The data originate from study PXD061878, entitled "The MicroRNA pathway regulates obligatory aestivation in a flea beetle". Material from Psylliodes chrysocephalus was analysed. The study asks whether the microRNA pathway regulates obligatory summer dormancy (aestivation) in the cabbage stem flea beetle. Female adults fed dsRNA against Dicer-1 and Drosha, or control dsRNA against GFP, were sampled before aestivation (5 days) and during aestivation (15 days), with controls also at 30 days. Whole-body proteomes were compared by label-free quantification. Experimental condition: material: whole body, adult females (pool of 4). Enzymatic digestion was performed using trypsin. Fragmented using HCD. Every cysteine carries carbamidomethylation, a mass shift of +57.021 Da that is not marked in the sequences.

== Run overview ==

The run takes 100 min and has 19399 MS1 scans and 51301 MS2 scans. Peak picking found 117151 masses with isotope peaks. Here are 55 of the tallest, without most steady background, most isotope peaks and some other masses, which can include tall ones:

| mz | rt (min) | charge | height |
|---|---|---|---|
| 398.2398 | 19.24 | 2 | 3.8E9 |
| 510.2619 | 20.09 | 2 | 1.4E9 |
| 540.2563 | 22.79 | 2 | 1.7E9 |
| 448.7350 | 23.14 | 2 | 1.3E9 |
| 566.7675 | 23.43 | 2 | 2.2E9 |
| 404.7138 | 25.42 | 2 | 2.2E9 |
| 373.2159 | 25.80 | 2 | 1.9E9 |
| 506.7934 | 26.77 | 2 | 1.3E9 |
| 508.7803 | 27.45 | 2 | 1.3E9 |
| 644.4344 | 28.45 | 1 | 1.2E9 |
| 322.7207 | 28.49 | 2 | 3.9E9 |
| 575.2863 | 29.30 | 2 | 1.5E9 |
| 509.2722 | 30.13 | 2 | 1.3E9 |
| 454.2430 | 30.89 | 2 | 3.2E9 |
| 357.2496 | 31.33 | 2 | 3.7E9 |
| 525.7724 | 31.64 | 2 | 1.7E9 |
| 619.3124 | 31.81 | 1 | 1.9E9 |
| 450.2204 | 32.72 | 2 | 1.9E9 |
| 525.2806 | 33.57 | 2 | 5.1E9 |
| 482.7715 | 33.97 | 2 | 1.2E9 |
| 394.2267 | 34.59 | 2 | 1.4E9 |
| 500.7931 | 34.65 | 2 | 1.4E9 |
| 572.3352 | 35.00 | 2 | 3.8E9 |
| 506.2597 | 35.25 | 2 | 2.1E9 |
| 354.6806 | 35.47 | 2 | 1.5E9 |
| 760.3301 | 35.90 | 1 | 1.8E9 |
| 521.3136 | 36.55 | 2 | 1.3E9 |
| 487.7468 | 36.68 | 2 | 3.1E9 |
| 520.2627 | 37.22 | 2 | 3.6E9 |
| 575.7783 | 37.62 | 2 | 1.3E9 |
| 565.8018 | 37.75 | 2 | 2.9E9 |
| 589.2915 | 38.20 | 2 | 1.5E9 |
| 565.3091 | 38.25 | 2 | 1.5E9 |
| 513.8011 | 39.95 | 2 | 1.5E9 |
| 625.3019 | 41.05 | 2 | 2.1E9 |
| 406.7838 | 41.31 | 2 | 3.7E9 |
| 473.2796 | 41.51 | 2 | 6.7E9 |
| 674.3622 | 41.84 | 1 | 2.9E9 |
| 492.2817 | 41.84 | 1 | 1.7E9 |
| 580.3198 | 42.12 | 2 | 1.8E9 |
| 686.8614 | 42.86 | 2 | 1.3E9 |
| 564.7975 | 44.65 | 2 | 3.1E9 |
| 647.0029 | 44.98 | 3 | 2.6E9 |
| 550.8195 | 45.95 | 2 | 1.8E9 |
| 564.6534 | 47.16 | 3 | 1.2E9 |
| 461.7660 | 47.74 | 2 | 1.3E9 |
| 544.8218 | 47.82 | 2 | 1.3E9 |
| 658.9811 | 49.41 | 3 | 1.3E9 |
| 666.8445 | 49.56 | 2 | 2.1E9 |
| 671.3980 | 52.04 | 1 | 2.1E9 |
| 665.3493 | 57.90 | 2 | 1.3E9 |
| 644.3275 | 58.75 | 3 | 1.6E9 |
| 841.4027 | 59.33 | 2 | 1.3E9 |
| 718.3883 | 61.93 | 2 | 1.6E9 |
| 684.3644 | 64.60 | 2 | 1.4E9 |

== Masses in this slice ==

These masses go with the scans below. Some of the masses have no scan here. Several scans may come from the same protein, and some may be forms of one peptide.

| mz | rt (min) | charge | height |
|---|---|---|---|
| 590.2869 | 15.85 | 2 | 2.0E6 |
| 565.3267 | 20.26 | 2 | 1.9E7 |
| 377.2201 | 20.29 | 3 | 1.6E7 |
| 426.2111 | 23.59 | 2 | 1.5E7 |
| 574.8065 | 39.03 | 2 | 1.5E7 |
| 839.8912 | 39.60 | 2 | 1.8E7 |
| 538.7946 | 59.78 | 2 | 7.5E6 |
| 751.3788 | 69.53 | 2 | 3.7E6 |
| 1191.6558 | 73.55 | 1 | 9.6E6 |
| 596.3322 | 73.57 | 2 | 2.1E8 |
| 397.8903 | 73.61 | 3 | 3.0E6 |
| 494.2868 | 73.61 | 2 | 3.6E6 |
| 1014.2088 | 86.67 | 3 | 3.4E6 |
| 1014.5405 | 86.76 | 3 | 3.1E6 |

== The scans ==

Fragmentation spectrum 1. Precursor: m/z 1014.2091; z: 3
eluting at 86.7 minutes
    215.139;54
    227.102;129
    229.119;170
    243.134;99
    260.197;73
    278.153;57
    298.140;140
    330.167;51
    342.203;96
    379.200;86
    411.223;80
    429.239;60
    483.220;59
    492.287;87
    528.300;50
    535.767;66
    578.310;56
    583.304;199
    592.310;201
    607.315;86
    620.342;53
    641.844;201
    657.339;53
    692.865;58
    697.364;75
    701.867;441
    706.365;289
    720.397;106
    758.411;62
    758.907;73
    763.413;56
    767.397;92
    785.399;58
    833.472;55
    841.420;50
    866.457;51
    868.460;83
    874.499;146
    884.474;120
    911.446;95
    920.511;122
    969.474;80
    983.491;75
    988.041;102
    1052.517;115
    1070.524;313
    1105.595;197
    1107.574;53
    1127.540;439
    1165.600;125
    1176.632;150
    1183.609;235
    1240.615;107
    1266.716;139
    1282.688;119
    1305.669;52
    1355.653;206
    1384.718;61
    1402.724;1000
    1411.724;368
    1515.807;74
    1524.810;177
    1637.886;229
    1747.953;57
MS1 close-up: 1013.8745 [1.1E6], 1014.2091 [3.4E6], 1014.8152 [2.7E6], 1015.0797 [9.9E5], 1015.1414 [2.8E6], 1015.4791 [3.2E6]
Putative IDs: {"EVSQLFHGATIVEILPEAGQSILDLTMK isolated at M+1": "90%", "EVSLQFHGATIVEILPEAGQSILDLTMK isolated at M+1": "5%"}
Assignments (first sequence): y13 at 1402.724, y13^2 at 701.867, b13 at 1411.724, b10 at 1070.524, b13^2 at 706.365, b11 at 1183.609, b15 at 1637.886, b12^2 at 641.844, b11^2 at 592.310, b11-H2O^2 at 583.304, y10 at 1105.595, b14 at 1524.810, b2 at 229.119, y11 at 1176.632, b3-H2O at 298.140, int(PE) at 227.102, b11-H2O at 1165.600, y8 at 920.511, b12 at 1282.688, b10-H2O at 1052.517, y6 at 720.397, int(EI) at 243.134, int(IVE) at 342.203, y4 at 492.287, y3 at 379.200, y5 at 607.315, b9 at 969.474, int(LPEA) at 411.223, b13-H2O^2 at 697.364, y14 at 1515.807, y14^2 isotope at 758.907, b10^2 at 535.767, y14^2 at 758.411, y13-H2O at 1384.718, int(PEAGQ) at 483.220, y13-H2O^2 at 692.865, y2 at 278.153, y7 at 833.472, int(TI) at 215.139, y12 at 1305.669, int(DLT) at 330.167, b7 at 841.420

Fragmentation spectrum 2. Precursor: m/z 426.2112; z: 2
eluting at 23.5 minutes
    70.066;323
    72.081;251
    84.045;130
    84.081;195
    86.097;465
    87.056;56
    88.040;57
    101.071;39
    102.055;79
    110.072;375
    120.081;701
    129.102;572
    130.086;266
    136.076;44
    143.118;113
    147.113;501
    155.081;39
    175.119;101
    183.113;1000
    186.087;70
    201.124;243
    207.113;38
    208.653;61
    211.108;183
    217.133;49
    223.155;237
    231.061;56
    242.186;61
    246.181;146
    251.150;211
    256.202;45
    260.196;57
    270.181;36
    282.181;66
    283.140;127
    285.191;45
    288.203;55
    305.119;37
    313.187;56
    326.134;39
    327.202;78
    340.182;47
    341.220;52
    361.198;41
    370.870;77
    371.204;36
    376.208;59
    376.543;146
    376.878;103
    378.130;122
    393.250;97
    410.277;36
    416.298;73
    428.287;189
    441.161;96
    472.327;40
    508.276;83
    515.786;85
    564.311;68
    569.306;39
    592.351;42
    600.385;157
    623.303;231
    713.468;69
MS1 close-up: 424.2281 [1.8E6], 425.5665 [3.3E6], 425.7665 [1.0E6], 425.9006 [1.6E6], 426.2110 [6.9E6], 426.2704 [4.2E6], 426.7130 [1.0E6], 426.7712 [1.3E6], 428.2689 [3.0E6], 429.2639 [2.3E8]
Putative IDs: {"EVDDFVK": "99%"}
Assignments: imm(F) at 120.081, y1-H2O at 129.102, y1 at 147.113, y1-NH3 at 130.086, imm(V) at 72.081, a2 at 201.124, y5 at 623.303, imm(K-NH3) at 84.081, b2-H2O at 211.108, y2 at 246.181, imm(E-H2O) at 84.045, int(DDF) at 378.130, y3 at 393.250, b4-H2O at 441.161, y4 at 508.276, a1 at 102.055, imm(D) at 88.040, b3-H2O at 326.134

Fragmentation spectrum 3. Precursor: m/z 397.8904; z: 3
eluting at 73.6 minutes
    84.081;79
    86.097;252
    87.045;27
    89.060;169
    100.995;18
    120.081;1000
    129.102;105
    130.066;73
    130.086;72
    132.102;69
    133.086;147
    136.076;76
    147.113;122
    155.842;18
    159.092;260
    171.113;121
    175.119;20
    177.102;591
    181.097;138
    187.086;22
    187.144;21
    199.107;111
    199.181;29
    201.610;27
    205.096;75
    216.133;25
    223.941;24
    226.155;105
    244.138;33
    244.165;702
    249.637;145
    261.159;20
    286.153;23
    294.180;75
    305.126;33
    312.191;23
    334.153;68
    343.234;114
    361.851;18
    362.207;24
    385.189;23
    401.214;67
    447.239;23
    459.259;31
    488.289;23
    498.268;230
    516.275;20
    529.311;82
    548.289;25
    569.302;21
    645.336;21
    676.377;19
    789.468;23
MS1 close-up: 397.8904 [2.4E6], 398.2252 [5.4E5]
Putative IDs: {"GFPTLFWVPK": "99%"}
Assignments: imm(F) at 120.081, y2 at 244.165, a2 at 177.102, imm(W) at 159.092, imm(L/I) at 86.097, b5-H2O at 498.268, int(PT-H2O) at 181.097, y1 at 147.113, int(PT-CO) at 171.113, y3 at 343.234, int(PT) at 199.107, y2-H2O at 226.155, y1-H2O at 129.102, y4 at 529.311, imm(K-NH3) at 84.081, int(PTL-H2O) at 294.180, b2 at 205.096, y1-NH3 at 130.086, int(FW) at 334.153, int(FPTL) at 459.259, int(TLFW) at 548.289, int(TLF) at 362.207, b4-H2O at 385.189, a5 at 488.289, int(WV) at 286.153, y6 at 789.468, int(LFW) at 447.239, int(PTL) at 312.191, b2-H2O at 187.086, b6-H2O at 645.336, b5 at 516.275, int(LF) at 261.159, y5 at 676.377

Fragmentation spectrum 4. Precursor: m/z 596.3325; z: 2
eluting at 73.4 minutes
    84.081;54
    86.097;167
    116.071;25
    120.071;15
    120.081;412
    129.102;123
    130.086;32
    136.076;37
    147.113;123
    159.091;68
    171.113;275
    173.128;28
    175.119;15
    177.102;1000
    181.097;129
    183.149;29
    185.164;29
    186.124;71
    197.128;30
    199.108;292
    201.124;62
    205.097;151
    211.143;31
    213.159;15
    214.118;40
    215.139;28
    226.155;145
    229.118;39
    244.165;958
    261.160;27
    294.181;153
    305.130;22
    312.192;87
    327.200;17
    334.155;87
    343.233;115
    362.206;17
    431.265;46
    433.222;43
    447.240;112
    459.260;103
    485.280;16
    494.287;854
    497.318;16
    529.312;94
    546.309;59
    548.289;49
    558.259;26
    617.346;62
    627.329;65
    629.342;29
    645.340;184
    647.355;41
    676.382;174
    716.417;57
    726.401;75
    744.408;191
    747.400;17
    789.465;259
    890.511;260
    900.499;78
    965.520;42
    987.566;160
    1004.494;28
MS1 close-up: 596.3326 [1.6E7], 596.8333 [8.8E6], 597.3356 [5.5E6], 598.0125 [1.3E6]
Same neutral mass as scan 3, at another charge and at about the same time. Recurring here: that scan's b2, y1, y2, y3, y4, y5 and y6.
Putative IDs: {"GFPTLFWVPK": "99%"}
Assignments: a2 at 177.102, y2 at 244.165, y8^2 at 494.287, imm(F) at 120.081, int(PT) at 199.108, int(PT-CO) at 171.113, y7 at 890.511, y6 at 789.465, int(PTLFWV) at 744.408, b6-H2O at 645.340, y5 at 676.382, imm(L/I) at 86.097, y8 at 987.566, int(PTL-H2O) at 294.181, b2 at 205.097, y2-H2O at 226.155, int(PT-H2O) at 181.097, y1-H2O at 129.102, y1 at 147.113, y3 at 343.233, int(LFW) at 447.240, int(FPTL) at 459.260, y4 at 529.312, int(FW) at 334.155, int(PTL) at 312.192, imm(W) at 159.091, int(LFWV) at 546.309, imm(K-NH3) at 84.081, int(TLFW) at 548.289, int(FWV) at 433.222, y1-NH3 at 130.086, int(VP) at 197.128, int(TL) at 215.139, int(LF) at 261.160, int(TLF) at 362.206, y8-H2O^2 at 485.280

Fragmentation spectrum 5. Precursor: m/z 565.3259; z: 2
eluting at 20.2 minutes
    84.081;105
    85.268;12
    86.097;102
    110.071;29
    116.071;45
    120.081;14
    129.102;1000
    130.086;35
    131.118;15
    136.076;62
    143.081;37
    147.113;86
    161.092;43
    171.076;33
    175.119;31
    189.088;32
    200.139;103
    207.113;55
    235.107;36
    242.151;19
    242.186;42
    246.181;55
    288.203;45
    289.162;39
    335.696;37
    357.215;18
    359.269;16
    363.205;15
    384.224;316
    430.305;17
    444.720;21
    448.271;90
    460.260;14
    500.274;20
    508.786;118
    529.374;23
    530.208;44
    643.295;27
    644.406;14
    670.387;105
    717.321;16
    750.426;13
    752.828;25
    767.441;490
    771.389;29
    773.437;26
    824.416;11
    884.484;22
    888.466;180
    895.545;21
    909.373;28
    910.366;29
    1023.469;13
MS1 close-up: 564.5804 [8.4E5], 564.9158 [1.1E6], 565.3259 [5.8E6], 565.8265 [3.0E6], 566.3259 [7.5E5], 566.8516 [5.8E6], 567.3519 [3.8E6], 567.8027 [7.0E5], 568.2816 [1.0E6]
Putative IDs: {"LKDEDVAIVK": "99%"}
Assignments: y1-H2O at 129.102, y8 at 888.466, y9^2 at 508.786, imm(K-NH3) at 84.081, imm(L/I) at 86.097, y1 at 147.113, y2 at 246.181, b2 at 242.186, y1-NH3 at 130.086, b7 at 771.389, y7 at 773.437, y5 at 529.374, b8 at 884.484, y9-NH3^2 at 500.274, b3 at 357.215, y4 at 430.305, y3 at 359.269, y6 at 644.406

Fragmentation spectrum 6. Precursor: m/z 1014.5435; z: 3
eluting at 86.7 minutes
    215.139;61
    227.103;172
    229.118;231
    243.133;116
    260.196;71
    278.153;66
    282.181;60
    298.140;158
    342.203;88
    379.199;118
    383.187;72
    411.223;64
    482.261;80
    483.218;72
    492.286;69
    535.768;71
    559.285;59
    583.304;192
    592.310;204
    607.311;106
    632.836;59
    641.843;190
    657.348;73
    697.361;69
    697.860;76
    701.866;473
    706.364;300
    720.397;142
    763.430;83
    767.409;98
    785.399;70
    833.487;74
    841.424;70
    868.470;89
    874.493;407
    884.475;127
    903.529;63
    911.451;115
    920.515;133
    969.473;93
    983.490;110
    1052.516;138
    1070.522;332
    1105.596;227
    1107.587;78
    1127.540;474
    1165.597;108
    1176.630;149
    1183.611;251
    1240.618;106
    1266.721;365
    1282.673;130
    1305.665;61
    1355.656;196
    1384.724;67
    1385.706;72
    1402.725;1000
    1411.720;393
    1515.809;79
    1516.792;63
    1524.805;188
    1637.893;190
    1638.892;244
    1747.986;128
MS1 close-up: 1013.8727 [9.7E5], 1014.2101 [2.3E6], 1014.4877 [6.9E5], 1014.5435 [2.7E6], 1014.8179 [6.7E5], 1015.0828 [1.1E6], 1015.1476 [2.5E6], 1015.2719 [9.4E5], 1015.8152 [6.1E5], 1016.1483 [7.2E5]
Putative IDs: {"EVSQLFHGATIVEILPEAGQSILDLTMK isolated at M+2": "95%"}
Assignments: y13 at 1402.725, y13^2 at 701.866, b13 at 1411.720, b10 at 1070.522, b13^2 at 706.364, b11 at 1183.611, b15 isotope at 1638.892, b2 at 229.118, y10 at 1105.596, b11^2 at 592.310, b11-H2O^2 at 583.304, b15 at 1637.893, b12^2 at 641.843, b14 at 1524.805, int(PE) at 227.103, b3-H2O at 298.140, y11 at 1176.630, y6 at 720.397, b10-H2O at 1052.516, y8 at 920.515, b12 at 1282.673, y3 at 379.199, int(EI) at 243.133, b11-H2O at 1165.597, y5 at 607.311, b9 at 969.473, int(IVE) at 342.203, y14 at 1515.809, b13-H2O^2 isotope at 697.860, y7 at 833.487, y13-NH3 at 1385.706, int(PEAGQ) at 483.218, b10^2 at 535.768, b7 at 841.424, b13-H2O^2 at 697.361, y4 at 492.286, y13-H2O at 1384.724, y2 at 278.153, int(LPEA) at 411.223, int(TI) at 215.139, y12 at 1305.665, b12-H2O^2 at 632.836

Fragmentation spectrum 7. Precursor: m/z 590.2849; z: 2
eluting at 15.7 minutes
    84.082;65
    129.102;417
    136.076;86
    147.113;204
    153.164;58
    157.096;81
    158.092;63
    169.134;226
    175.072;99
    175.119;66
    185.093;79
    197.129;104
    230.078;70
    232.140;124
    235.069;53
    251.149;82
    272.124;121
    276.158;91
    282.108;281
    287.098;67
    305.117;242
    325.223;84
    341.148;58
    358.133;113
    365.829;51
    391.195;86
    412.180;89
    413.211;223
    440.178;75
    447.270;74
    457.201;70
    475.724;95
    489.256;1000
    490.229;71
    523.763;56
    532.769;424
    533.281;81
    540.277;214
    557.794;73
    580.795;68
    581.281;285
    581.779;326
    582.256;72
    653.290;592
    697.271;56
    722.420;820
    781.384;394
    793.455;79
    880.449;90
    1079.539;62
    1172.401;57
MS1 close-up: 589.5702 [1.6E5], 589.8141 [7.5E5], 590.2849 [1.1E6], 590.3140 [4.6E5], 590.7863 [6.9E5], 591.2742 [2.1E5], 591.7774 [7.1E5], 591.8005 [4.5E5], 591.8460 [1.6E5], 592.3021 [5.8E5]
Putative IDs: {"DSPVKYEEGR": "99%"}
Assignments: y8^2 at 489.256, y5 at 653.290, y9^2 at 532.769, y6 at 781.384, precursor-NH3^2 at 581.779, precursor-H2O^2 at 581.281, b3-H2O at 282.108, int(PV-CO) at 169.134, y2 at 232.140, a3 at 272.124, int(PV) at 197.129, a2 at 175.072, y7 at 880.449, y6^2 at 391.195, imm(Y) at 136.076, int(PVK) at 325.223, int(SP) at 185.093, y4 at 490.229, y1 at 175.119, imm(K-NH3) at 84.082, y1-NH3 at 158.092, y9-H2O^2 at 523.763
Likely co-fragmented peptide: VGDNAPVIHEK, charge 2, m/z 589.81; its peaks: y1 at 147.113, b2 at 157.096, y3 at 413.211, b5 at 457.201, y6 at 722.420, y7 at 793.455

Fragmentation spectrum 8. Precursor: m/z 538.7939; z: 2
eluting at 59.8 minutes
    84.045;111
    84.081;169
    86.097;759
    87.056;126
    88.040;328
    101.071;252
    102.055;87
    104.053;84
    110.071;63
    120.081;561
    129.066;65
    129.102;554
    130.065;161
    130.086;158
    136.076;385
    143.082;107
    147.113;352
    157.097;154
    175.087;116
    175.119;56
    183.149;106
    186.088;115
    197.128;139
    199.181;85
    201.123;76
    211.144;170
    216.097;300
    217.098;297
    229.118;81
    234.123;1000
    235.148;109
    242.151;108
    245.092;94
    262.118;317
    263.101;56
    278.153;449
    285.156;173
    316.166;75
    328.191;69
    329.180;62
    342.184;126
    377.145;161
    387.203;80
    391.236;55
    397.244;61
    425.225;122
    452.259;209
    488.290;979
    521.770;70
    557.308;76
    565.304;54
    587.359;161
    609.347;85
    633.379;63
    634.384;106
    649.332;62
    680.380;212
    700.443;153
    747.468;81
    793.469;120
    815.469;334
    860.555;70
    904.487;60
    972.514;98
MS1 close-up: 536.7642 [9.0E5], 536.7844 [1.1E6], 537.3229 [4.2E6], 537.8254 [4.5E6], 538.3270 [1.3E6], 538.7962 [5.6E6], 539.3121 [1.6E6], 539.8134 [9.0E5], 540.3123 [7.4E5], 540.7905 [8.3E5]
Putative IDs: {"NFDLVPIMK": "99%"}
Assignments: a2 at 234.123, y4 at 488.290, imm(L/I) at 86.097, imm(F) at 120.081, y1-H2O at 129.102, y2 at 278.153, y1 at 147.113, y7 at 815.469, imm(D) at 88.040, b2 at 262.118, int(PI) at 211.144, imm(K-NH3) at 84.081, y5 at 587.359, b3 at 377.145, y1-NH3 at 130.086, y6 at 700.443, int(VP) at 197.128, a1 at 87.056, int(PIM) at 342.184, int(PI-CO) at 183.149, b2-NH3 at 245.092, imm(M) at 104.053, int(DL) at 229.118, int(DL-CO) at 201.123, int(FD) at 263.101, y3 at 391.236

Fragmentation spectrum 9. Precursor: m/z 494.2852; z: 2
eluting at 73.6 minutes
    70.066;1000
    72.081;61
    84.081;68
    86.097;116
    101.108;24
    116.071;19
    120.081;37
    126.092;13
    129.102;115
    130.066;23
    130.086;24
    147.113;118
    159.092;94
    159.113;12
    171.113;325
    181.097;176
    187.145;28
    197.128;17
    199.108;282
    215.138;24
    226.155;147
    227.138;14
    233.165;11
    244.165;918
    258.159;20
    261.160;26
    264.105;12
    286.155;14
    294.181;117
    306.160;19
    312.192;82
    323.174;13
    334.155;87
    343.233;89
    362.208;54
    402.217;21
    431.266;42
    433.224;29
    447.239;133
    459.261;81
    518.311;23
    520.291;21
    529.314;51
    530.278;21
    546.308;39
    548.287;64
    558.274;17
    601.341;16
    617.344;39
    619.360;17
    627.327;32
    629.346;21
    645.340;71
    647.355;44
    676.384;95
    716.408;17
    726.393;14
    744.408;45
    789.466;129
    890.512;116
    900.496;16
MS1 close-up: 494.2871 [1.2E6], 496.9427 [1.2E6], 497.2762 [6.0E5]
Against scan 3, this peptide measures about 204.09 Da lighter. The two peak together, so the shorter may have broken off the longer in the ion source. The peaks in common include scan 3's y1, y2, y3, y4, y5 and y6.
Putative IDs: {"PTLFWVPK": "99%"}
Assignments: imm(P) at 70.066, y2 at 244.165, a2 at 171.113, b2 at 199.108, b2-H2O at 181.097, y2-H2O at 226.155, int(LFW) at 447.239, y6 at 789.466, y1 at 147.113, b3-H2O at 294.181, y7 at 890.512, imm(L/I) at 86.097, y1-H2O at 129.102, y5 at 676.384, imm(W) at 159.092, y3 at 343.233, int(FW) at 334.155, b3 at 312.192, b4 at 459.261, b5 at 645.340, imm(K-NH3) at 84.081, int(TLFW) at 548.287, imm(V) at 72.081, int(TLF) at 362.208, y4 at 529.314, b6 at 744.408, a4 at 431.266, a5 at 617.344, int(LFWV) at 546.308, imm(F) at 120.081, b5-H2O at 627.327, int(FWV) at 433.224, int(TL-CO) at 187.145, int(LF) at 261.160, int(TL) at 215.138, imm(K) at 101.108, y1-NH3 at 130.086, int(FWVP) at 530.278, int(WV-CO) at 258.159, int(FW-CO) at 306.160, int(VP) at 197.128, a6 at 716.408, y2-NH3 at 227.138, b6-H2O at 726.393, int(WV) at 286.155, int(LF-CO) at 233.165

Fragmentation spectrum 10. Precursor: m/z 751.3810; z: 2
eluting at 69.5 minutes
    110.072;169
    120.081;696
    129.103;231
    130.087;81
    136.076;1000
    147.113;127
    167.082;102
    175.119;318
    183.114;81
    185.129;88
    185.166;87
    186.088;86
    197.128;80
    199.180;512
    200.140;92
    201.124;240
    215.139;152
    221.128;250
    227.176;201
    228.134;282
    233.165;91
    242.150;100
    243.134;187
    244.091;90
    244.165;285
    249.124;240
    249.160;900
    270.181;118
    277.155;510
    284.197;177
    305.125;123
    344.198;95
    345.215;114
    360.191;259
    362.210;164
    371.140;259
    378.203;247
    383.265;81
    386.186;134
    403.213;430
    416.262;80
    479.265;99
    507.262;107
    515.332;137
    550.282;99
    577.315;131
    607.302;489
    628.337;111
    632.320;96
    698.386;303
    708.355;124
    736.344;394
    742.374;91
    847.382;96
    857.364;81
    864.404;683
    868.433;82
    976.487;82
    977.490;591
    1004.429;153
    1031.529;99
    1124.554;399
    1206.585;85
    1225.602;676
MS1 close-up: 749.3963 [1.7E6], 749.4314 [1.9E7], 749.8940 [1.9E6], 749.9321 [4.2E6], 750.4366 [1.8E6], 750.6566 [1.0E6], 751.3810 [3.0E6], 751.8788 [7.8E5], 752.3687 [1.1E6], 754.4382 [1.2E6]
Putative IDs: {"YLTFLQEGFPMR": "99%"}
Assignments: imm(Y) at 136.076, a2 at 249.160, imm(F) at 120.081, y7 at 864.404, y10 at 1225.602, y8 at 977.490, b2 at 277.155, y5 at 607.302, y3 at 403.213, y9 at 1124.554, y6 at 736.344, y1 at 175.119, b3-H2O at 360.191, int(TF-CO) at 221.128, b3 at 378.203, int(TF) at 249.124, int(LTF) at 362.210, int(LT) at 215.139, y3-NH3 at 386.186, b4-H2O at 507.262, int(LQ) at 242.150, y4 at 550.282, y7-NH3 at 847.382, int(LTF-H2O) at 344.198, precursor-H2O^2 at 742.374, int(LT-H2O) at 197.128

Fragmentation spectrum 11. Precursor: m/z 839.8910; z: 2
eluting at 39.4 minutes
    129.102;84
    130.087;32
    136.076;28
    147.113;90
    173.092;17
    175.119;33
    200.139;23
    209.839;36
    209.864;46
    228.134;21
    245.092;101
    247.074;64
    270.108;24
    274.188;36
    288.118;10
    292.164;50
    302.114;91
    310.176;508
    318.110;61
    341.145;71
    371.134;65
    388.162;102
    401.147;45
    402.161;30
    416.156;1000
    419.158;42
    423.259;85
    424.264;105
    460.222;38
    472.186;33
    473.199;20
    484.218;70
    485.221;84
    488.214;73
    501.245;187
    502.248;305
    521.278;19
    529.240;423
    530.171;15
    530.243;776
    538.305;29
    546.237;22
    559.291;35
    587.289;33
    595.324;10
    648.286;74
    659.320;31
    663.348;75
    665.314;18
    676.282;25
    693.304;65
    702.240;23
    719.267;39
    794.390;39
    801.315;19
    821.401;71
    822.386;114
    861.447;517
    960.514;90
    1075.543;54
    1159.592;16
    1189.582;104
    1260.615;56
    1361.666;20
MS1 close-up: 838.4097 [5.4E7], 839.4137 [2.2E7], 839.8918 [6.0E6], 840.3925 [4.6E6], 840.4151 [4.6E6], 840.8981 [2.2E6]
Putative IDs: {"MDATANDVPTPYEVR": "99%"}
Assignments: y7 at 861.447, y10 at 1189.582, y8 at 960.514, y5 at 663.348, b2 at 247.074, b3 at 318.110, y11 at 1260.615, y9 at 1075.543, b4-H2O at 401.147, b4 at 419.158, b7 at 719.267, y2 at 274.188, b5-H2O at 472.186, y1 at 175.119, int(TAND) at 402.161, imm(Y) at 136.076, int(DAT-H2O) at 270.108, b7-NH3 at 702.240, y12 at 1361.666, b8-NH3 at 801.315, int(DAT) at 288.118

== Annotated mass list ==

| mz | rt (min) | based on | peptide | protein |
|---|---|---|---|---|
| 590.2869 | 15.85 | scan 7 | DSPVKYEEGR | Protein disulfide-isomerase (A0A9P0CMB4) |
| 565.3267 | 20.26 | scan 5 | LKDEDVAIVK | Protein disulfide-isomerase (A0A9P0CMB4) |
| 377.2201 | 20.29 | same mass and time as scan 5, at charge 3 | LKDEDVAIVK | Protein disulfide-isomerase (A0A9P0CMB4) |
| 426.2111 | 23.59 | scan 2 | EVDDFVK | Protein disulfide-isomerase (A0A9P0CMB4) |
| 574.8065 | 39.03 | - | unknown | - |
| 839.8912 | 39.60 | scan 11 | MDATANDVPTPYEVR | Protein disulfide-isomerase (A0A9P0CMB4) |
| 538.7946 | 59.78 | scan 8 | NFDLVPIMK | CRAL-TRIO domain-containing protein (A0A9P0GFM9) |
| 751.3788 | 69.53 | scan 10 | YLTFLQEGFPMR | CRAL-TRIO domain-containing protein (A0A9P0GFM9) |
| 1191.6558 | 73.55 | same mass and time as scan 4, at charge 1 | GFPTLFWVPK | Protein disulfide-isomerase (A0A9P0CMB4) |
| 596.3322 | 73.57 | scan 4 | GFPTLFWVPK | Protein disulfide-isomerase (A0A9P0CMB4) |
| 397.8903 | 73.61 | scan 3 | GFPTLFWVPK | Protein disulfide-isomerase (A0A9P0CMB4) |
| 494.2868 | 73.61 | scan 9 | PTLFWVPK | Protein disulfide-isomerase (A0A9P0CMB4) |
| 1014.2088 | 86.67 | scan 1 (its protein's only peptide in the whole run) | EVSQLFHGATIVEILPEAGQSILDLTMK isolated at M+1 | Tyrosine--tRNA ligase (A0A9P0G705) (rests on one peptide) |
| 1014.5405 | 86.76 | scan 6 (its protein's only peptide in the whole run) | EVSQLFHGATIVEILPEAGQSILDLTMK isolated at M+2 | Tyrosine--tRNA ligase (A0A9P0G705) (rests on one peptide) |

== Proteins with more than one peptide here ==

- Scans 2, 3, 4, 5, 7, 9 and 11: 6 peptides of Protein disulfide-isomerase (PSYICH_LOCUS4166, A0A9P0CMB4). These scans cover residues 411-445 and 449-465 of its 491 residues.
- Scans 8 and 10: 2 peptides of CRAL-TRIO domain-containing protein (PSYICH_LOCUS12282, A0A9P0GFM9). These scans cover residues 130-138 and 181-192 of its 291 residues.